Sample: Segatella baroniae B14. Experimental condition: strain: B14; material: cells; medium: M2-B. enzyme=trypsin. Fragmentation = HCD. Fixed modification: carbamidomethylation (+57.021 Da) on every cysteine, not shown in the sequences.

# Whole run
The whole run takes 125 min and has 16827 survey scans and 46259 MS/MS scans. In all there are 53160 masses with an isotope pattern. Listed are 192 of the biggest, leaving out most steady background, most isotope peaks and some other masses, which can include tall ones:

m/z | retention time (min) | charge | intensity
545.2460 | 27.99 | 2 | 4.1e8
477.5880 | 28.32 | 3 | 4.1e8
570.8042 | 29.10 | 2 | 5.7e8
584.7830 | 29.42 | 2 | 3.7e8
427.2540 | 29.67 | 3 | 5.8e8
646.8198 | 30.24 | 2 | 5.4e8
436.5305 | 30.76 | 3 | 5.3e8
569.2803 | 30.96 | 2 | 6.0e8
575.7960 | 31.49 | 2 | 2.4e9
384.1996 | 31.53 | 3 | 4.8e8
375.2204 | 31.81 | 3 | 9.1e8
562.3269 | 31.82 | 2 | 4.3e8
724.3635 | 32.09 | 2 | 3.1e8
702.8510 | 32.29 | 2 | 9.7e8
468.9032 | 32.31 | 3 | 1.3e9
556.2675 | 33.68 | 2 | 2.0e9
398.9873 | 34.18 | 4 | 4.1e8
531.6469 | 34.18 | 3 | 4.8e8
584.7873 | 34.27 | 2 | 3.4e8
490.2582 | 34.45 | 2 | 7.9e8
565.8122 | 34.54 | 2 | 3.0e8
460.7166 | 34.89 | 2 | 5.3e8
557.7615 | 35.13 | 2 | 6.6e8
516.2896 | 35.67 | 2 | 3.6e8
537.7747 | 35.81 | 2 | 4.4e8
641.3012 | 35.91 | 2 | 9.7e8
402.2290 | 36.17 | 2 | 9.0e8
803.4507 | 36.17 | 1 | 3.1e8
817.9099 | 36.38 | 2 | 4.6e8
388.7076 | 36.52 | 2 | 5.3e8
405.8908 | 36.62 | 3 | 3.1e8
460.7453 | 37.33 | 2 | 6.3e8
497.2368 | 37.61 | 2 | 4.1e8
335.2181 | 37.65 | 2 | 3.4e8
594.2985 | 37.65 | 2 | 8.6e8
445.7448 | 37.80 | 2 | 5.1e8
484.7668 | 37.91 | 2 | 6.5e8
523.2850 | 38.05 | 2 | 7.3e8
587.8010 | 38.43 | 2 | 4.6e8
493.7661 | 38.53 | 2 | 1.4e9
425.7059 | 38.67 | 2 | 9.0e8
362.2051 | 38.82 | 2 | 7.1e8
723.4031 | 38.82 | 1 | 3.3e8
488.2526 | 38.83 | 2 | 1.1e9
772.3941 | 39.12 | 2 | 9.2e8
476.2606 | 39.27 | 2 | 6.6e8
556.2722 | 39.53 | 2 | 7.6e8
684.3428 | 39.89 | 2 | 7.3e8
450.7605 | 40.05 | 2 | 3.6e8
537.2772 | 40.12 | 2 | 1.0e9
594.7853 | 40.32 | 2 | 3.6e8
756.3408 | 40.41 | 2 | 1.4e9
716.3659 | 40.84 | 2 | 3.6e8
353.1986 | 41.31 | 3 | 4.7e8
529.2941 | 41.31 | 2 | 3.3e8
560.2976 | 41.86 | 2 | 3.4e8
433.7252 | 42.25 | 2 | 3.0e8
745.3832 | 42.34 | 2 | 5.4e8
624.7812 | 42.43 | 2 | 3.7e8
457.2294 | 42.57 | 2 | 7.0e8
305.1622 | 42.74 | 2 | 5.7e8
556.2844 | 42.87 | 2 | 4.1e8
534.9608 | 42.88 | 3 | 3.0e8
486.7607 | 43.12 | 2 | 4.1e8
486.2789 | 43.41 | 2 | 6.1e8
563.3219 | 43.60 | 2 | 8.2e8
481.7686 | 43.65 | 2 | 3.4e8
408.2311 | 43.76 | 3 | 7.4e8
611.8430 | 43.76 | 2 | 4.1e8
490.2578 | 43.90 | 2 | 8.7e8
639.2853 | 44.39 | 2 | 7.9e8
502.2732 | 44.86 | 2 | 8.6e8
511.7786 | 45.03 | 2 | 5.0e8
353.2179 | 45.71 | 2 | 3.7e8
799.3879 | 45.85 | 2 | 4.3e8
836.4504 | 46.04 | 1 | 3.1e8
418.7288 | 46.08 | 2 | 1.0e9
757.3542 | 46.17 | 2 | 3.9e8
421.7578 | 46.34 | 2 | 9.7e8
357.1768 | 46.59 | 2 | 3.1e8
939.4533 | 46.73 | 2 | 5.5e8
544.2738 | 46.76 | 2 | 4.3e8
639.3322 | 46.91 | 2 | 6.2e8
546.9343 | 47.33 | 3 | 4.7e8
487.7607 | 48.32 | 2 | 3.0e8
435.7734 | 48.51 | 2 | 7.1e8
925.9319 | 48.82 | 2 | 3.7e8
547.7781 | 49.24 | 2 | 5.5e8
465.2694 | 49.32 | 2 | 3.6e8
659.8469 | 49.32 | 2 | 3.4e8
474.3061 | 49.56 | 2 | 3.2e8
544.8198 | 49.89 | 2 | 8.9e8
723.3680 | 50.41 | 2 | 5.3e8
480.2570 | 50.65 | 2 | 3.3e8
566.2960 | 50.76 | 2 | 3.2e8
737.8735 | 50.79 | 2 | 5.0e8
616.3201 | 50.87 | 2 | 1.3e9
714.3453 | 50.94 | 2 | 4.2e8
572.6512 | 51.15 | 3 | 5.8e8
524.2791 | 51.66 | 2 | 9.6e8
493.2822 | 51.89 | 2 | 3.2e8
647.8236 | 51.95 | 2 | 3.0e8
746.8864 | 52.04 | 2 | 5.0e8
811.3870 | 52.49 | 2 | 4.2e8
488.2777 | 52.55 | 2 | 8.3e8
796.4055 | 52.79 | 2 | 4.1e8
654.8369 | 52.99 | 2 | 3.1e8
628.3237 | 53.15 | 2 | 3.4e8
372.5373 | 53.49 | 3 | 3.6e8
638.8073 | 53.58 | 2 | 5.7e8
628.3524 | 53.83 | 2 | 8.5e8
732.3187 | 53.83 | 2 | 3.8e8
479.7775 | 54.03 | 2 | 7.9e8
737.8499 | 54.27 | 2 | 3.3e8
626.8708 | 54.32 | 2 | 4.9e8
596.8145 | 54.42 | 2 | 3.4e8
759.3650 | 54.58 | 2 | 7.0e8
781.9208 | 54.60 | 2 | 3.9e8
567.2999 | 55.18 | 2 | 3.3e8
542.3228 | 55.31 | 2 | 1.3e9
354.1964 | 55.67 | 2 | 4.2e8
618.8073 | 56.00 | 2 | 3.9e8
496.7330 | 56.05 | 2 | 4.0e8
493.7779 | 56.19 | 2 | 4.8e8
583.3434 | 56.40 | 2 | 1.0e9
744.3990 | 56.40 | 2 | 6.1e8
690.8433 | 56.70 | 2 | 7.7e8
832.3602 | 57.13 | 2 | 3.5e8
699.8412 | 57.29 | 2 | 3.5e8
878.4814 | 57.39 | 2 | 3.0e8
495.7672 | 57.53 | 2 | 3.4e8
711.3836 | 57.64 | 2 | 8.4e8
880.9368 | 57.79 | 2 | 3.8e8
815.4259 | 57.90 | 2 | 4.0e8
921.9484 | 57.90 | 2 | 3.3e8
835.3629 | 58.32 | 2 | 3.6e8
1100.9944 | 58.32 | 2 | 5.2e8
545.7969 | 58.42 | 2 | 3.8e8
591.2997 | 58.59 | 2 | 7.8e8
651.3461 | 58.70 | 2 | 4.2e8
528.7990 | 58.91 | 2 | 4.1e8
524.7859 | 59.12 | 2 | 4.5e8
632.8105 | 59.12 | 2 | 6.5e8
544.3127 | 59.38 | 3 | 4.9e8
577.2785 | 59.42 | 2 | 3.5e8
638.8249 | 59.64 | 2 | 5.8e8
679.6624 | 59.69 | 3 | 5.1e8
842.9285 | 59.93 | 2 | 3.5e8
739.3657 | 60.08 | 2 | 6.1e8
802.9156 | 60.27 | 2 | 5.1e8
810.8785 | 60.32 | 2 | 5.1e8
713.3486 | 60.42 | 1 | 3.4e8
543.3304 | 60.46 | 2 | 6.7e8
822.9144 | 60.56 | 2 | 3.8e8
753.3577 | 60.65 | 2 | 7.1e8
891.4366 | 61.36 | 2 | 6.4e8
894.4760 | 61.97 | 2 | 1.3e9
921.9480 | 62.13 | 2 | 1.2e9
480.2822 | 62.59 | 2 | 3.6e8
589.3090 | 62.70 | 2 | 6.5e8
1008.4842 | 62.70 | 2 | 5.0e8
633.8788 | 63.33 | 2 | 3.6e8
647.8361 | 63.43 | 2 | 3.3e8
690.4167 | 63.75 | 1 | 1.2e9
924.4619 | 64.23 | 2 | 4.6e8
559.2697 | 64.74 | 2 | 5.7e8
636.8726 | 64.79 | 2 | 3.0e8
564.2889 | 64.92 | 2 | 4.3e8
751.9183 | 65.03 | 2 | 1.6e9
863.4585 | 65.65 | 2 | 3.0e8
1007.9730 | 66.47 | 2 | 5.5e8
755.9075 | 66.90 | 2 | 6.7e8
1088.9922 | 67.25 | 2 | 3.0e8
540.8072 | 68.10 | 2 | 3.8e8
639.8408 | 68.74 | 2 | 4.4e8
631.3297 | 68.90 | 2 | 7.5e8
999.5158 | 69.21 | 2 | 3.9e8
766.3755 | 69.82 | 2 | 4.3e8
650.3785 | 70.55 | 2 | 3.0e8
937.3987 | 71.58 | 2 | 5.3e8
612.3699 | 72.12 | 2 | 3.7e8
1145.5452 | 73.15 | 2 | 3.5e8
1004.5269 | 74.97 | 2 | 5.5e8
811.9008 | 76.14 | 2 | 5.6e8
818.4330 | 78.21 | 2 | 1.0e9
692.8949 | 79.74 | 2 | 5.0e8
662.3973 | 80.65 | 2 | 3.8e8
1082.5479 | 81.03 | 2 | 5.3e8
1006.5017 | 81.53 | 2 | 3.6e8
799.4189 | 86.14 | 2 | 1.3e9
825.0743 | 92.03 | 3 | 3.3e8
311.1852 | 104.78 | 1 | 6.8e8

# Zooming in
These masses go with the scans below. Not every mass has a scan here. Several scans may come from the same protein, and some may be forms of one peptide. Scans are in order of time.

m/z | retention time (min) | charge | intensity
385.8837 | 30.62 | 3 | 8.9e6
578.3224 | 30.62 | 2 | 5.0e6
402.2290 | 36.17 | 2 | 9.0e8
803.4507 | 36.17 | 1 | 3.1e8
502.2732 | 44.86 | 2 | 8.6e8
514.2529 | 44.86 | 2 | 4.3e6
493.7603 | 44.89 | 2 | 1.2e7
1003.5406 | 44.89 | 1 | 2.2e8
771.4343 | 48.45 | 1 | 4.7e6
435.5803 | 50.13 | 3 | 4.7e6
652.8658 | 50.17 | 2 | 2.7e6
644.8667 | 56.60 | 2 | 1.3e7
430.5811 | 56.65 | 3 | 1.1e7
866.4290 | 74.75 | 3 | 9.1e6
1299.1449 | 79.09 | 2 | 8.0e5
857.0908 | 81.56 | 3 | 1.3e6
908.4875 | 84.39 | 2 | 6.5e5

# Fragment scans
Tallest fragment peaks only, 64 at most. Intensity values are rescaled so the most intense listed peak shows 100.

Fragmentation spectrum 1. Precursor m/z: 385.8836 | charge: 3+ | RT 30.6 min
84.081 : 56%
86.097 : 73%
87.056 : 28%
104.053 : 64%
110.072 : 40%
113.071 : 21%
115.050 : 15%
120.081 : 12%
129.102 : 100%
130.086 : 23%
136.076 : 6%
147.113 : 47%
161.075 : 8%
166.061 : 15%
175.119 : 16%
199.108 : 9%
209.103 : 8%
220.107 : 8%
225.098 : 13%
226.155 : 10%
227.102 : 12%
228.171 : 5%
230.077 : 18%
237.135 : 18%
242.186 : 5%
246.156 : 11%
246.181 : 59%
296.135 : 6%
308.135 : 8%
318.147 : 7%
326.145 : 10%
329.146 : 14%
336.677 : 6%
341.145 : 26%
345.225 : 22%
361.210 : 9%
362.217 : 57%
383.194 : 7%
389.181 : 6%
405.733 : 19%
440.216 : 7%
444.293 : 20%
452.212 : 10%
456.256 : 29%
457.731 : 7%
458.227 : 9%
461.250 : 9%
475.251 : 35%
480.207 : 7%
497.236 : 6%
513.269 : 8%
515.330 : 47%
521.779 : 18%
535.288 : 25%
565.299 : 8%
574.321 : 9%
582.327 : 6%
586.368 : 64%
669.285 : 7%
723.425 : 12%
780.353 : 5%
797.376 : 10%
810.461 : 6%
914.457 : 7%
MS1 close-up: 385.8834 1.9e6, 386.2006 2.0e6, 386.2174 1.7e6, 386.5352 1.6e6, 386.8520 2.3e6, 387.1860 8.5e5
Ions assigned:
129.10  y1-H2O
86.10  imm L/I
246.18  y2
84.08  imm K-NH3
147.11  y1
475.25  y4
87.06  imm N
341.15  PEN internal
130.09  y1-NH3
521.78  y9++
329.15  VND internal
458.23  y4-NH3
574.32  y5
361.21  y3
565.30  b5-NH3
513.27  y9-NH3++
669.29  PENVND internal
457.73  y8++
440.22  PENV internal
914.46  y8
582.33  b5
242.19  b2
228.17  y2-H2O
Proposed peptides: {"IKPENVNDVK": 0.99}

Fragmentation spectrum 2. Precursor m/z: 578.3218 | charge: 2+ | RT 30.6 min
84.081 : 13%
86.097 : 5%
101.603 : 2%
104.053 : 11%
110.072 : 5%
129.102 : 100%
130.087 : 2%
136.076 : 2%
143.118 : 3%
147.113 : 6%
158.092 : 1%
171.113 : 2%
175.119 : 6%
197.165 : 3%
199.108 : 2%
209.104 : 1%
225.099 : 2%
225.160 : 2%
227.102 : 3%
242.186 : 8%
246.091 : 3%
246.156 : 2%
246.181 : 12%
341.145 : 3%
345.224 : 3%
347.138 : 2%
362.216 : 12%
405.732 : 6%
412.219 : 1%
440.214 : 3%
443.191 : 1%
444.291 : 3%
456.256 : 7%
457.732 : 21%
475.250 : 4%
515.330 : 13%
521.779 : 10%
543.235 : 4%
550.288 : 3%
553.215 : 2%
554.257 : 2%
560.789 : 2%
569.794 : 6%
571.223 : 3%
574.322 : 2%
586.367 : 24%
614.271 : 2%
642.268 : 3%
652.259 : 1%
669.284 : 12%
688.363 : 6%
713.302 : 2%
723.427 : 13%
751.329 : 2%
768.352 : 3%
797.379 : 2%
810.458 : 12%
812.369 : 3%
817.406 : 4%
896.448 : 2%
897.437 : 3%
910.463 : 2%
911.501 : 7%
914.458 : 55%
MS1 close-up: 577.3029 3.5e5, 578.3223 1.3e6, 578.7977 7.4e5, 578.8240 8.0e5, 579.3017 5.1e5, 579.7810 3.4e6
The same neutral mass as scan 1, at another charge and at about the same time. Recurring here: scan 1's b2, y1, y2, y4, y5, y8, y8++ and y9++.
Ions assigned:
129.10  y1-H2O
914.46  y8
457.73  y8++
84.08  imm K-NH3
669.28  PENVND internal
246.18  y2
521.78  y9++
242.19  b2
688.36  y6
147.11  y1
86.10  imm L/I
475.25  y4
817.41  y7
341.15  PEN internal
440.21  PENV internal
897.44  y8-NH3
130.09  y1-NH3
910.46  b8
896.45  y8-H2O
225.16  b2-NH3
574.32  y5
554.26  PENVN internal
443.19  NVND internal
Proposed peptides: {"IKPENVNDVK": 0.99}

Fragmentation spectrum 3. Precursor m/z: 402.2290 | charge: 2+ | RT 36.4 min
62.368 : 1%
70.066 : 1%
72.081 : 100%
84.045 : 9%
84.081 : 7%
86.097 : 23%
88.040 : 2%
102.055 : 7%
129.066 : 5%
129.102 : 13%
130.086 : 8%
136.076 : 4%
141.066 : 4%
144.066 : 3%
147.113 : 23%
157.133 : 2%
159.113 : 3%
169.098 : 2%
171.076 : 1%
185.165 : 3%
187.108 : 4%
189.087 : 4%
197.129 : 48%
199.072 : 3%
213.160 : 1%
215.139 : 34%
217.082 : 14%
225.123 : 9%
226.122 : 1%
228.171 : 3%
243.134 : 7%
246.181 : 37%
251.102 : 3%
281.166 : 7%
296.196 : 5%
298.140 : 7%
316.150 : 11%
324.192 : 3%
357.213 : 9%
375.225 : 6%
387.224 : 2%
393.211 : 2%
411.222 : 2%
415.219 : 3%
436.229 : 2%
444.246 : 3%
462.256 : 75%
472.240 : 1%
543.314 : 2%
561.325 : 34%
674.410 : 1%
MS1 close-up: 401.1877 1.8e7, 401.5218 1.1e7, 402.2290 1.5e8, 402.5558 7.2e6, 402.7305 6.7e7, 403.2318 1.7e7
Ions assigned:
72.08  imm V
462.26  y4
246.18  y2
215.14  a2
561.33  y5
86.10  imm L/I
147.11  y1
217.08  SE internal
129.10  y1-H2O
316.15  VSE internal
225.12  b2-H2O
357.21  y3-H2O
84.05  imm E-H2O
130.09  y1-NH3
298.14  VSE-H2O internal
243.13  b2
84.08  imm K-NH3
102.06  a1
281.17  y5++
375.23  y3
187.11  VS internal
189.09  SE-CO internal
199.07  SE-H2O internal
324.19  b3-H2O
228.17  y2-H2O
415.22  VSEV internal
185.17  LV-CO internal
444.25  y4-H2O
159.11  VS-CO internal
543.31  y5-H2O
169.10  VS-H2O internal
411.22  b4-H2O
674.41  y6
213.16  LV internal
Proposed peptides: {"ELVSEVK": 0.99}

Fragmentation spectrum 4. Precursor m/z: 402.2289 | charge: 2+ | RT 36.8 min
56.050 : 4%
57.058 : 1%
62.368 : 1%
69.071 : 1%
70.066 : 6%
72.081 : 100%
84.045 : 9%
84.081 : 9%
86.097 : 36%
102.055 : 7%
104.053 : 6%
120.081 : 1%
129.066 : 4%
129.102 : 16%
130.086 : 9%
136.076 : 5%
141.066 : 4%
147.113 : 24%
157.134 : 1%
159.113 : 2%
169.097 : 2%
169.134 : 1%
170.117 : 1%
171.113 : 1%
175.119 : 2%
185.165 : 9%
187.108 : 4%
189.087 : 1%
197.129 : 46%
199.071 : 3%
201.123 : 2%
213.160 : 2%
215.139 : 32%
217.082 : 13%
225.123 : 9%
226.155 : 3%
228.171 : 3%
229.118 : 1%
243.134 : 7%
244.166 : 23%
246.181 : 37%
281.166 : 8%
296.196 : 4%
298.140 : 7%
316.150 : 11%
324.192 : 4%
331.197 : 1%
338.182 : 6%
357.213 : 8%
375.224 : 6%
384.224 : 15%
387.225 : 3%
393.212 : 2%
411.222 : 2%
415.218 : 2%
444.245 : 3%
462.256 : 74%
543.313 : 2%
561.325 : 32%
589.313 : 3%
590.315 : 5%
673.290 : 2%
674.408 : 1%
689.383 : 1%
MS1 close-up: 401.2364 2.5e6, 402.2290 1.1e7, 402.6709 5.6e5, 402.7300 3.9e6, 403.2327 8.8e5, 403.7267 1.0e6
Same precursor as scan 3 and at about the same time. The peaks in common include scan 3's b2, y1, y2, y3, y4, y5, y5++ and y6.
Ions assigned:
72.08  imm V
462.26  y4
246.18  y2
86.10  imm L/I
561.33  y5
215.14  a2
147.11  y1
129.10  y1-H2O
217.08  SE internal
316.15  VSE internal
225.12  b2-H2O
84.05  imm E-H2O
84.08  imm K-NH3
130.09  y1-NH3
185.17  LV-CO internal
357.21  y3-H2O
281.17  y5++
298.14  VSE-H2O internal
102.06  a1
243.13  b2
375.22  y3
187.11  VS internal
324.19  b3-H2O
228.17  y2-H2O
444.25  y4-H2O
199.07  SE-H2O internal
415.22  VSEV internal
213.16  LV internal
543.31  y5-H2O
169.10  VS-H2O internal
159.11  VS-CO internal
201.12  EV-CO internal
411.22  b4-H2O
189.09  SE-CO internal
674.41  y6
229.12  EV internal
Proposed peptides: {"ELVSEVK": 0.99}

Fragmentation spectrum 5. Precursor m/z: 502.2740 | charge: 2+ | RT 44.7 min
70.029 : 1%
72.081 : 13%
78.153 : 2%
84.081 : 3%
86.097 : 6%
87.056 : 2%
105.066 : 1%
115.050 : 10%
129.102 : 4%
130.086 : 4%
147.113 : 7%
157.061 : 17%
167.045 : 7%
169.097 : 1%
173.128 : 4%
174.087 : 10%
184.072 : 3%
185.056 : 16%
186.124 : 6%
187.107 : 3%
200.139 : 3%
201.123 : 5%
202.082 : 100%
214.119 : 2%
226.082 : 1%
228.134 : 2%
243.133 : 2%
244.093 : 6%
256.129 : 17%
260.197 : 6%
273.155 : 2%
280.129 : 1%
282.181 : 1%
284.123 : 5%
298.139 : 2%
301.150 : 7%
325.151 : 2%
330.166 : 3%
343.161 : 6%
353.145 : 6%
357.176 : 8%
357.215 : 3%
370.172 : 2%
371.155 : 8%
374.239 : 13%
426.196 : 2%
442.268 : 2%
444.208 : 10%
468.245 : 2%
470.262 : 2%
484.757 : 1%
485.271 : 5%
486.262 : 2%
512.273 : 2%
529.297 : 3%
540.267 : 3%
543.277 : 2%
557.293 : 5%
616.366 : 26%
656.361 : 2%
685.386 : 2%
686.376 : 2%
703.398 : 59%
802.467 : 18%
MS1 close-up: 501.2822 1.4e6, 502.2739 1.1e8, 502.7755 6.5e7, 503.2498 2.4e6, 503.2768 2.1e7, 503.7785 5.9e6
Ions assigned:
202.08  b2
703.40  y6
616.37  y5
802.47  y7
185.06  b2-NH3
374.24  y3
72.08  imm V
444.21  SLEN internal
174.09  a2
371.16  b4-NH3
357.18  LEN internal
147.11  y1
301.15  b3
244.09  EN internal
86.10  imm L/I
260.20  y2
186.12  NV-CO internal
485.27  y4-H2O
201.12  SL internal
284.12  b3-NH3
129.10  y1-H2O
130.09  y1-NH3
173.13  SL-CO internal
200.14  NI-CO internal
357.22  y3-NH3
84.08  imm K-NH3
330.17  SLE internal
187.11  VS internal
184.07  b2-H2O
87.06  imm N
273.16  a3
243.13  LE internal
685.39  y6-H2O
228.13  NI internal
370.17  b4-H2O
686.38  y6-NH3
470.26  LENI internal
214.12  NV internal
169.10  VS-H2O internal
226.08  EN-H2O internal
Proposed peptides: {"SNVSLENIK": 0.99}

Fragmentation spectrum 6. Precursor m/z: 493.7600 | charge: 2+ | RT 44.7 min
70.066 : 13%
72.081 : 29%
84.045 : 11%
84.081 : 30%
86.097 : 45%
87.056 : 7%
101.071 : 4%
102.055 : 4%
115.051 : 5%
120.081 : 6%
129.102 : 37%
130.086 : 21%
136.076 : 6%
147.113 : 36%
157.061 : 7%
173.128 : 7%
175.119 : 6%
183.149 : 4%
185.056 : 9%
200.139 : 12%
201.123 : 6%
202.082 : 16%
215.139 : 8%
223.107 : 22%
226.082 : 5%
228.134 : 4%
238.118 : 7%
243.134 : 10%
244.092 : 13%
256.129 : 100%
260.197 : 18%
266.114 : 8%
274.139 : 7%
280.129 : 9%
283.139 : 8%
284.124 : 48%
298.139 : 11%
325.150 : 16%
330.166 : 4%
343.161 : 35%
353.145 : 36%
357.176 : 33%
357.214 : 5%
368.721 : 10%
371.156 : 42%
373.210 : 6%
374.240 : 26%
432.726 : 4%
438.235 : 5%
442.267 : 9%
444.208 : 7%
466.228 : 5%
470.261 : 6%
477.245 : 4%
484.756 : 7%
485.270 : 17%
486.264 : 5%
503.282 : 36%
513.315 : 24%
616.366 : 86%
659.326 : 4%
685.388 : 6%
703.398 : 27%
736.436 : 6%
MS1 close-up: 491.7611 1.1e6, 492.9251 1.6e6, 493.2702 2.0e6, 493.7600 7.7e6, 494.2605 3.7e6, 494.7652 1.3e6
Ions assigned:
256.13  a3
616.37  y5
284.12  b3
86.10  imm L/I
371.16  b4
129.10  y1-H2O
147.11  y1
503.28  y4
353.15  b4-H2O
343.16  a4
357.18  LEN internal
84.08  imm K-NH3
72.08  imm V
703.40  y6
374.24  y3
130.09  y1-NH3
260.20  y2
485.27  y4-H2O
244.09  EN internal
200.14  NI-CO internal
84.05  imm E-H2O
243.13  LE internal
185.06  b2
215.14  LE-CO internal
266.11  b3-H2O
173.13  SL-CO internal
444.21  SLEN internal
87.06  imm N
484.76  precursor-H2O++
157.06  a2
201.12  SL internal
685.39  y6-H2O
470.26  LENI internal
466.23  b5-H2O
357.21  y3-NH3
226.08  EN-H2O internal
228.13  NI internal
330.17  SLE internal
102.06  imm E
Proposed peptides: {"SN[-17.0265]VSLENIK": 0.30}

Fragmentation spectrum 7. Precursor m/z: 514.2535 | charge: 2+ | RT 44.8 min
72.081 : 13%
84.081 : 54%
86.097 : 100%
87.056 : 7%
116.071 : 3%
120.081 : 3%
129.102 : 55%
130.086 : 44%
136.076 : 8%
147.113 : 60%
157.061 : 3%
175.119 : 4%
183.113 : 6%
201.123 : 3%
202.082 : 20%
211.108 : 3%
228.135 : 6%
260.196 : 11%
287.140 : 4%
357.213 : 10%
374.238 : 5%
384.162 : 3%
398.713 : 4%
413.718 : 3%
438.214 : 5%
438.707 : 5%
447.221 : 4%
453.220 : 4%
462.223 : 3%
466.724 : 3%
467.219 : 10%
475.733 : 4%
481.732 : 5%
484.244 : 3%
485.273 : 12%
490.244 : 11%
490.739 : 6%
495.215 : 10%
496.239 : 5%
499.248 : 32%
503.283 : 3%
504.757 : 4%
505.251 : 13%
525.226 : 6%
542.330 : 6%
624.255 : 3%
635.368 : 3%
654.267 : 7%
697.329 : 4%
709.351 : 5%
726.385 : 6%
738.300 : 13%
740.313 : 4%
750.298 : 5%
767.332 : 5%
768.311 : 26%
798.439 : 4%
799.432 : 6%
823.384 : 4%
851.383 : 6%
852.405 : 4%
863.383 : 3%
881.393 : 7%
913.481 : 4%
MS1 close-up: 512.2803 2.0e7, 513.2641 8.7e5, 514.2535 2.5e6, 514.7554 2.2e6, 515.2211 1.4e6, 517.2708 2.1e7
Ions assigned: nothing assigned
Proposed peptides: no confident match

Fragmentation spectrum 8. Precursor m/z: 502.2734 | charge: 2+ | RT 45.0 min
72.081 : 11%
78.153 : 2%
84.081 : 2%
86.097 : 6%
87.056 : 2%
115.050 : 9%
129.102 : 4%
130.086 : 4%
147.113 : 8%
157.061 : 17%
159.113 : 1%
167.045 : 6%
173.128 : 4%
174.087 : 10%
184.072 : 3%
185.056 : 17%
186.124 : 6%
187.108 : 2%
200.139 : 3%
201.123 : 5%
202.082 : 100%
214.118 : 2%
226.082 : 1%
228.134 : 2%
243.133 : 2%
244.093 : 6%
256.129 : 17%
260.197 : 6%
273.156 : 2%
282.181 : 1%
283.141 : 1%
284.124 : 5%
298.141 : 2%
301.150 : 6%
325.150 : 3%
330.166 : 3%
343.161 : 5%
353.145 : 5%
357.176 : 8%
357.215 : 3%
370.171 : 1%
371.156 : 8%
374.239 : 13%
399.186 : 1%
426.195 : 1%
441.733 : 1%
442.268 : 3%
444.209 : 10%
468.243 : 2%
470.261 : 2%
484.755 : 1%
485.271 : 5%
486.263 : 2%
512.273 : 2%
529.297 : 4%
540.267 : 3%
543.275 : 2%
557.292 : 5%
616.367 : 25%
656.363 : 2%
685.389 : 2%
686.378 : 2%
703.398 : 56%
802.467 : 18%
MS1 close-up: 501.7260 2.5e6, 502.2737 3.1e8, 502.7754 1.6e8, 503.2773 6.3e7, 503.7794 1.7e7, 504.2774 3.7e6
Same precursor as scan 5 and at about the same time. Shared peaks include that scan's b2, b3, y1, y2, y3, y5, y6 and y7.
Ions assigned:
202.08  b2
703.40  y6
616.37  y5
802.47  y7
185.06  b2-NH3
374.24  y3
72.08  imm V
444.21  SLEN internal
174.09  a2
357.18  LEN internal
147.11  y1
371.16  b4-NH3
86.10  imm L/I
244.09  EN internal
301.15  b3
260.20  y2
186.12  NV-CO internal
284.12  b3-NH3
201.12  SL internal
485.27  y4-H2O
129.10  y1-H2O
130.09  y1-NH3
173.13  SL-CO internal
200.14  NI-CO internal
357.22  y3-NH3
330.17  SLE internal
184.07  b2-H2O
84.08  imm K-NH3
87.06  imm N
187.11  VS internal
685.39  y6-H2O
243.13  LE internal
228.13  NI internal
273.16  a3
470.26  LENI internal
686.38  y6-NH3
214.12  NV internal
283.14  b3-H2O
159.11  VS-CO internal
226.08  EN-H2O internal
370.17  b4-H2O
Proposed peptides: {"SNVSLENIK": 0.99}

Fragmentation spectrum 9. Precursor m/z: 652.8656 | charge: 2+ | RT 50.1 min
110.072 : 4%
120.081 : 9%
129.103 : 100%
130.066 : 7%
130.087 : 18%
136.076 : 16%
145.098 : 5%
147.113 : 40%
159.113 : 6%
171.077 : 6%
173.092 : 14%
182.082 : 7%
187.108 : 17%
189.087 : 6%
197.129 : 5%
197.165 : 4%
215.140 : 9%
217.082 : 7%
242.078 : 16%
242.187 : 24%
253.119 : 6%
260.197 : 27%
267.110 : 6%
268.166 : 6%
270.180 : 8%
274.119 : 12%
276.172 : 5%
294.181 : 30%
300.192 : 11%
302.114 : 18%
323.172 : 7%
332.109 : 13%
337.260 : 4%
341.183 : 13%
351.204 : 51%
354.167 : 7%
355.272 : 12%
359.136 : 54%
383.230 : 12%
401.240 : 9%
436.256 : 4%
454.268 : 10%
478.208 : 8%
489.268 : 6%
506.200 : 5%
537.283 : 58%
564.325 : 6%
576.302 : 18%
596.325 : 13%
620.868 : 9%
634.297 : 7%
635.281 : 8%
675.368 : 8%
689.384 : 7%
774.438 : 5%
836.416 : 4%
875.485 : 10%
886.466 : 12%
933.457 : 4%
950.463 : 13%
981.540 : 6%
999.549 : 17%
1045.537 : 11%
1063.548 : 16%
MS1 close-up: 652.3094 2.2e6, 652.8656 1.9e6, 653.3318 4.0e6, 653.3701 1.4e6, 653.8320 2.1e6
Ions assigned:
129.10  y1-H2O
147.11  y1
260.20  y2
242.19  b2
130.09  y1-NH3
576.30  y5
999.55  y9-CH4SO
1063.55  y9
950.46  y8
596.33  y10++
886.47  y8-CH4SO
355.27  b3
1045.54  b9
620.87  precursor-CH4SO++
689.38  y6
981.54  b9-CH4SO
489.27  y4
564.33  y10-CH4SO++
836.42  y7
337.26  b3-H2O
Proposed peptides: {"LKINM[+15.9949]ISNDLK": 0.99}

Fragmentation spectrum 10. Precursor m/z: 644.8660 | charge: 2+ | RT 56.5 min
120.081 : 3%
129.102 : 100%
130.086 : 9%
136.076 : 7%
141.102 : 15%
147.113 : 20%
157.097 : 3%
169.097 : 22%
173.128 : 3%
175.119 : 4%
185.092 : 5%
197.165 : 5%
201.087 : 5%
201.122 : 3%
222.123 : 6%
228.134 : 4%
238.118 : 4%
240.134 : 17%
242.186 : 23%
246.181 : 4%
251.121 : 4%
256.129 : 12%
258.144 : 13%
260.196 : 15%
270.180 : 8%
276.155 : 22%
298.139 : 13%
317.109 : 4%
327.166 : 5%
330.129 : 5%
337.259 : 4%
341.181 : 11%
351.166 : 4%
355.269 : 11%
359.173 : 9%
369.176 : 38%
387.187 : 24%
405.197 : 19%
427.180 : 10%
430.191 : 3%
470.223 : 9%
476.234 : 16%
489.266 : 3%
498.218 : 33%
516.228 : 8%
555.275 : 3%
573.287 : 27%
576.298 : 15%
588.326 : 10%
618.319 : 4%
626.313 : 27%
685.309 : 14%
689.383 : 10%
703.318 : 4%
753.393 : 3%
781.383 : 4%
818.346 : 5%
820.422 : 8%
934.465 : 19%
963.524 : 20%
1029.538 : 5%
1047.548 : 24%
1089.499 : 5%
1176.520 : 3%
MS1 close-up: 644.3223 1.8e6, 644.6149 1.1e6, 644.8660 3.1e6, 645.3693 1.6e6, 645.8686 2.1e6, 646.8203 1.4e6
Compared with scan 9, the neutral mass is about 16.00 Da lighter. Shared peaks include scan 9's b2, b3, y1, y2, y4, y5 and y6. Shifted by that mass, divided by the ion's charge: scan 9's b9 to 1029.54, y7 to 820.42, y8 to 934.47, y9 to 1047.55, y10++ to 588.33.
Ions assigned:
129.10  y1-H2O
1047.55  y9
242.19  b2
147.11  y1
934.47  y8
260.20  y2
576.30  y5
355.27  b3
689.38  y6
588.33  y10++
359.17  INM internal
130.09  y1-NH3
820.42  y7
1029.54  b9
337.26  b3-H2O
317.11  SND internal
430.19  ISND internal
489.27  y4
Proposed peptides: {"LKINMISNDLK": 0.99}

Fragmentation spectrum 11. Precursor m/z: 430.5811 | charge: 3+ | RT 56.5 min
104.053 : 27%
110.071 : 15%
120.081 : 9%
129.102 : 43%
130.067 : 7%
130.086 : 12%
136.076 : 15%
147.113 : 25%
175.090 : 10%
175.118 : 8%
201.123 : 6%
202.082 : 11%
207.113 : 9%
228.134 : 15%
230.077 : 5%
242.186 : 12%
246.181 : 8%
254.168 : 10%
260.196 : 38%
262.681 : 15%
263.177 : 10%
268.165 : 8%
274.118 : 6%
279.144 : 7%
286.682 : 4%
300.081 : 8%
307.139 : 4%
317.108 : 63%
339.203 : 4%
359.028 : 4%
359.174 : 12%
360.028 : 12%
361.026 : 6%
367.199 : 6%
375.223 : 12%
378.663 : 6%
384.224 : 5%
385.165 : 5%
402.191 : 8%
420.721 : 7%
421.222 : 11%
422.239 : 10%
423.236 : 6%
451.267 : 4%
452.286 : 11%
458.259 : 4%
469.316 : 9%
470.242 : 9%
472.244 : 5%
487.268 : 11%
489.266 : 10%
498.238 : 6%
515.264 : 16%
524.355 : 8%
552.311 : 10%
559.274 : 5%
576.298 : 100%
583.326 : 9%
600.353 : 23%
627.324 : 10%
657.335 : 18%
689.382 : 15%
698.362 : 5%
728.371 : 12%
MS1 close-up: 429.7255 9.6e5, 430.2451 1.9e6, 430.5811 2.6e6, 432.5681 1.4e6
Ions assigned:
576.30  y5
317.11  SND internal
129.10  y1-H2O
260.20  y2
104.05  imm M
147.11  y1
600.35  b5
689.38  y6
130.09  y1-NH3
242.19  b2
375.22  y3
359.17  INM internal
487.27  KINM internal
452.29  b4-NH3
489.27  y4
583.33  b5-NH3
469.32  b4
472.24  y4-NH3
559.27  y5-NH3
Proposed peptides: {"LKINMISNDLK selected as M+1": 0.99}

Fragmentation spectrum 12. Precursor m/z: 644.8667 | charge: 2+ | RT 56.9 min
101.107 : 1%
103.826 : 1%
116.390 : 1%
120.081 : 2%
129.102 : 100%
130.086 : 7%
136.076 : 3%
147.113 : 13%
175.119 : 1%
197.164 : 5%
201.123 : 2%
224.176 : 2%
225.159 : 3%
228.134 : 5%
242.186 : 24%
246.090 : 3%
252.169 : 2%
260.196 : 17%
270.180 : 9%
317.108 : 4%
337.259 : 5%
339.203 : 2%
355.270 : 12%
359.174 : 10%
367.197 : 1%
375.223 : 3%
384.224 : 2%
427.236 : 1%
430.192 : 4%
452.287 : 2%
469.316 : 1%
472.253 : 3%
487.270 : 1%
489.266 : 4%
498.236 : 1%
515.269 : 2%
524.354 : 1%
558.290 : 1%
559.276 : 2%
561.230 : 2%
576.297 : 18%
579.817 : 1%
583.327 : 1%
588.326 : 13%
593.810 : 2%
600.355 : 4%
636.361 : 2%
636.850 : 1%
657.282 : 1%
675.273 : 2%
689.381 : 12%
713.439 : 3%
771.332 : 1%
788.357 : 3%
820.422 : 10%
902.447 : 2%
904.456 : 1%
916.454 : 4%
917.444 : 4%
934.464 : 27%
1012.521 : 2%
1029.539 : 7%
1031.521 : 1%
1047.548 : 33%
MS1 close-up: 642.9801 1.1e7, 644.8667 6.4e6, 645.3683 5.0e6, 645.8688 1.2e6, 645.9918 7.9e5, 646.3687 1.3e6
Same precursor as scan 10 and at about the same time. Recurring here: that scan's y2, y4, y5, y6, y7, y8, y9 and y10++.
Ions assigned:
129.10  y1-H2O
1047.55  y9
934.46  y8
242.19  b2
576.30  y5
260.20  y2
147.11  y1
588.33  y10++
355.27  b3
689.38  y6
820.42  y7
359.17  INM internal
1029.54  b9
130.09  y1-NH3
228.13  IN internal
337.26  b3-H2O
430.19  ISND internal
600.36  b5
917.44  y8-NH3
317.11  SND internal
489.27  y4
916.45  y8-H2O
225.16  b2-NH3
375.22  y3
713.44  b6
246.09  NM internal
201.12  IS internal
515.27  b9++
559.28  y5-NH3
452.29  b4-NH3
224.18  b2-H2O
583.33  b5-NH3
579.82  y10-NH3++
487.27  KINM internal
469.32  b4
558.29  y5-H2O
101.11  imm K
Proposed peptides: {"LKINMISNDLK": 0.99}

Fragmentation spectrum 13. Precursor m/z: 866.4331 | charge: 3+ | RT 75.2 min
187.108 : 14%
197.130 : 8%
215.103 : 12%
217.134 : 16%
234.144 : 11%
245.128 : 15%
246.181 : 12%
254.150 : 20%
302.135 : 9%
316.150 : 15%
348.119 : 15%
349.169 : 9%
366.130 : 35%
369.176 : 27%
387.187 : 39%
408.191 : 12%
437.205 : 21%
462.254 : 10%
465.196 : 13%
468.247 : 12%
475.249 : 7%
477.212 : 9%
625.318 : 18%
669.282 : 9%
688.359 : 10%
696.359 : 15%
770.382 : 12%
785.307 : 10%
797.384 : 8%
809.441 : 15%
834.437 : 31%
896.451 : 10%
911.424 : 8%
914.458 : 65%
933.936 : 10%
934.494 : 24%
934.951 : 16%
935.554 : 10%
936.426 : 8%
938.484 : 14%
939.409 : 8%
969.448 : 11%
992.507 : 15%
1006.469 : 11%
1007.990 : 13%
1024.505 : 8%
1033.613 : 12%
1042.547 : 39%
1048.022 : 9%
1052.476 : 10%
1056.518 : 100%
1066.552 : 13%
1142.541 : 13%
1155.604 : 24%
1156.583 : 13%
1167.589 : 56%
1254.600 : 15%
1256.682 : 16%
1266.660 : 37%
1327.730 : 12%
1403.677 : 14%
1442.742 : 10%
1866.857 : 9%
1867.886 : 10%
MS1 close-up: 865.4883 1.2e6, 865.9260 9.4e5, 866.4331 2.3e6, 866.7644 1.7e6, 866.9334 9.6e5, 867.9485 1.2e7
Compared with scan 2, this peptide measures about 1441.65 Da heavier. Shared peaks include scan 2's y2, y4, y6 and y8.
Ions assigned:
1056.52  y18++
914.46  y8
387.19  b4
1042.55  y9
369.18  b4-H2O
254.15  b3-H2O
1256.68  y11
316.15  TVD internal
1007.99  y17++
468.25  b5-H2O
408.19  PFY internal
1327.73  y12
246.18  y2
785.31  PFYS[+27.9949]FD internal
896.45  y8-H2O
1867.89  y16
1442.74  y13
688.36  y6
669.28  PENVND internal
475.25  y4
Proposed peptides: {"ATVDVPFYS[+27.9949]FDATIKPENVNDVK": 0.85}

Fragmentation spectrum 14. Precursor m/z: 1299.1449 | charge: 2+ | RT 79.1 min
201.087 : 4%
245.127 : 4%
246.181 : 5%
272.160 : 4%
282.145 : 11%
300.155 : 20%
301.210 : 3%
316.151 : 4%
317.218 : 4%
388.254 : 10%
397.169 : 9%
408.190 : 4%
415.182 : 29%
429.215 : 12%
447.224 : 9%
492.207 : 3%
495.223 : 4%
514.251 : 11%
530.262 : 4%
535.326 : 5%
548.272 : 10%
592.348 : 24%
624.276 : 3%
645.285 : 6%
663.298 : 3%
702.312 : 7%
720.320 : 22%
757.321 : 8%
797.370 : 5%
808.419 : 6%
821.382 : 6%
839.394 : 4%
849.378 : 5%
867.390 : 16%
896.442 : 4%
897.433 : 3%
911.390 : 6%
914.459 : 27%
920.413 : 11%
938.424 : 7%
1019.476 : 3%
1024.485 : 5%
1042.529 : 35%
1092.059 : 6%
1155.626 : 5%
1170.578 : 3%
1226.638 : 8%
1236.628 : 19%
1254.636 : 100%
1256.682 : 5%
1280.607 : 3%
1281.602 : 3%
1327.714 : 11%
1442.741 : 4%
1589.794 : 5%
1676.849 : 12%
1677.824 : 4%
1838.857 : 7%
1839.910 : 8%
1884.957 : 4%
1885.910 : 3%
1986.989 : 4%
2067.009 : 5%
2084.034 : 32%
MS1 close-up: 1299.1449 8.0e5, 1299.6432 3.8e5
The same neutral mass as scan 13, in a different charge state, but 4 min later. A modification may sit on another residue here, which would move the fragments between the two sites. The peaks in common include that scan's y2, y8, y11, y12 and y13.
Ions assigned:
1042.53  y18++
2084.03  y18
415.18  b4
914.46  y8
300.16  b3
1676.85  y15
1327.71  y12
282.15  b3-H2O
514.25  b5
397.17  b4-H2O
1839.91  y16
757.32  PFYSFD internal
1092.06  y19++
1256.68  y11
2067.01  y18-NH3
246.18  y2
316.15  TVD internal
896.44  y8-H2O
408.19  PFY internal
495.22  PFYS internal
1442.74  y13
201.09  b2
245.13  PF internal
272.16  a3
1986.99  y17
897.43  y8-NH3
Proposed peptides: {"[+27.9949]-ATVDVPFYSFDATIKPENVNDVK": 0.60, "AT[+27.9949]VDVPFYSFDATIKPENVNDVK": 0.25}

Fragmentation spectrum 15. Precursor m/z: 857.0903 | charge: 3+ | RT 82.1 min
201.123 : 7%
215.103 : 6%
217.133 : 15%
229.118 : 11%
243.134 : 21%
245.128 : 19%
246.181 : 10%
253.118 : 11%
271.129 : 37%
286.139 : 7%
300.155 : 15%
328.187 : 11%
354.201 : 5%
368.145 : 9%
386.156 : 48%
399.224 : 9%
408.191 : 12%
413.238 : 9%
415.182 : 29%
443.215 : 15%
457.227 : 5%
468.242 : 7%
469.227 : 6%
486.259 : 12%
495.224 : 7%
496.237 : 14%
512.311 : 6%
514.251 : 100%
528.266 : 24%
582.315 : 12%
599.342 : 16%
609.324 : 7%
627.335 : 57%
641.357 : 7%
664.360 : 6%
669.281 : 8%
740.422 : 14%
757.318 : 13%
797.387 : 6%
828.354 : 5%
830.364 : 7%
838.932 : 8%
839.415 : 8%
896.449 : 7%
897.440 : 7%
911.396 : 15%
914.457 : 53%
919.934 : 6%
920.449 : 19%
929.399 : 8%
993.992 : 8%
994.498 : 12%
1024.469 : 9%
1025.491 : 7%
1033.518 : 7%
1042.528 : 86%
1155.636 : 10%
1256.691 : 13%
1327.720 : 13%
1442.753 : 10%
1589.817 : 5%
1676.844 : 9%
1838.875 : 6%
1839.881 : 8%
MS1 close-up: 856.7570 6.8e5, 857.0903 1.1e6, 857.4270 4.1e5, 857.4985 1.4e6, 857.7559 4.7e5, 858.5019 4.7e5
Against scan 13, the neutral mass is about 28.03 Da lighter. Recurring here: scan 13's y2, y8, y11, y12 and y13. Shifted by that mass, divided by the ion's charge: scan 13's y16 to 1839.88, y17++ to 993.99.
Ions assigned:
1042.53  y18++
914.46  y8
920.45  y16++
757.32  PFYSFD internal
1256.69  y11
1327.72  y12
994.50  y17++ isotope
408.19  PFY internal
486.26  b5
246.18  y2
1442.75  y13
1155.64  y10
1676.84  y15
1839.88  y16
993.99  y17++
838.93  y15++
669.28  PENVND internal
468.24  b5-H2O
896.45  y8-H2O
495.22  PFYS internal
1033.52  y18-H2O++
897.44  y8-NH3
664.36  y12++
1589.82  y14
Proposed peptides: {"ATVDVPFYSFDATIKPENVNDVK": 0.90}

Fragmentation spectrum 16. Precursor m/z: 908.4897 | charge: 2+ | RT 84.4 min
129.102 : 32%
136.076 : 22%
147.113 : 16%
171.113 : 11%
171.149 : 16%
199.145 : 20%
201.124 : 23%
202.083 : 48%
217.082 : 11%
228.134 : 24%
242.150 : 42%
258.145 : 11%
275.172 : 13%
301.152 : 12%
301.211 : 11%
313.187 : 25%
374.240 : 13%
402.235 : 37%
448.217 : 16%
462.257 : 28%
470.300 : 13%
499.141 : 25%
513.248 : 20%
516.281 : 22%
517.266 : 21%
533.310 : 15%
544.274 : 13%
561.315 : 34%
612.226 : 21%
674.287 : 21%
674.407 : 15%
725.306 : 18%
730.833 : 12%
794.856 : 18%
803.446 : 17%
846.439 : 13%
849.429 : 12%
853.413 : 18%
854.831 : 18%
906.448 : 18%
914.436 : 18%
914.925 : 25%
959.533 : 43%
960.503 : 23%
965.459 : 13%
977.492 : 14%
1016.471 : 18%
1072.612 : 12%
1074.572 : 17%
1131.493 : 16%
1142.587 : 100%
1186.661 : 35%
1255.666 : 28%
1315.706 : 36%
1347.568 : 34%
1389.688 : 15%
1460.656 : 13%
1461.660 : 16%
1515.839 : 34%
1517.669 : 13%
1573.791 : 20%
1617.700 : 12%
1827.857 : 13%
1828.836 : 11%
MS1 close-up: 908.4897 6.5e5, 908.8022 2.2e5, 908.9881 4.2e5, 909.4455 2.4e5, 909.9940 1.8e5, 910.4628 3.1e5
Compared with scan 5, the neutral mass is about 812.43 Da heavier. Shared peaks include that scan's b2, b3 and y1. Moved by the same mass: scan 5's y2 to 1072.61 (y9 here), y3 to 1186.66 (y10 here), y6 to 1515.84 (y13 here).
Ions assigned:
1142.59  b10
202.08  b2
959.53  y8
1315.71  y11
1186.66  y10
1515.84  y13
561.32  y5
129.10  y1-H2O
1255.67  b11
462.26  y4
803.45  y7
147.11  y1
674.41  y6
301.15  b3
1072.61  y9
Proposed peptides: {"SNVSLENIK[+27.9949]ELVSEVK": 0.90}

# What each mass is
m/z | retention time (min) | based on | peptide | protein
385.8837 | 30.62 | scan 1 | IKPENVNDVK | Putative lipoprotein (D8DWD4)
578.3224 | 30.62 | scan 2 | IKPENVNDVK | Putative lipoprotein (D8DWD4)
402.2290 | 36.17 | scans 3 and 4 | ELVSEVK | Putative lipoprotein (D8DWD4)
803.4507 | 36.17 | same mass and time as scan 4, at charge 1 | ELVSEVK | Putative lipoprotein (D8DWD4)
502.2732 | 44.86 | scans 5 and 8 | SNVSLENIK | Putative lipoprotein (D8DWD4)
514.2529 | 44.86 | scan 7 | unassigned | -
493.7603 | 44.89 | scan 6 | SN[-17.0265]VSLENIK (only a guess) | Putative lipoprotein (D8DWD4), if the peptide is right
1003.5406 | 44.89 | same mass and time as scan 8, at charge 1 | SNVSLENIK | Putative lipoprotein (D8DWD4)
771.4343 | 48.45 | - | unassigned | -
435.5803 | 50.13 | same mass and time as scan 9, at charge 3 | LKINM[+15.9949]ISNDLK | Putative lipoprotein (D8DWD4)
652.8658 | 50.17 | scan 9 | LKINM[+15.9949]ISNDLK | Putative lipoprotein (D8DWD4)
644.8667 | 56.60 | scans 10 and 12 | LKINMISNDLK | Putative lipoprotein (D8DWD4)
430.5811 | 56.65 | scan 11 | LKINMISNDLK selected as M+1 | Putative lipoprotein (D8DWD4)
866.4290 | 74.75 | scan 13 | ATVDVPFYS[+27.9949]FDATIKPENVNDVK | Putative lipoprotein (D8DWD4)
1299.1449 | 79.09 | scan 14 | [+27.9949]-ATVDVPFYSFDATIKPENVNDVK (site uncertain) | Putative lipoprotein (D8DWD4)
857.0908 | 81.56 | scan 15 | ATVDVPFYSFDATIKPENVNDVK | Putative lipoprotein (D8DWD4)
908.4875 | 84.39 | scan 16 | SNVSLENIK[+27.9949]ELVSEVK | Putative lipoprotein (D8DWD4)

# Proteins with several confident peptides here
- Scans 1, 2, 3, 4, 5, 8, 9, 10, 11, 12, 13, 14, 15 and 16: 6 peptides of Putative lipoprotein (PBR_1964, D8DWD4, Segatella baroniae). These scans cover residues 297-335 and 405-415 of its 637 residues. Scan 6 may belong here too.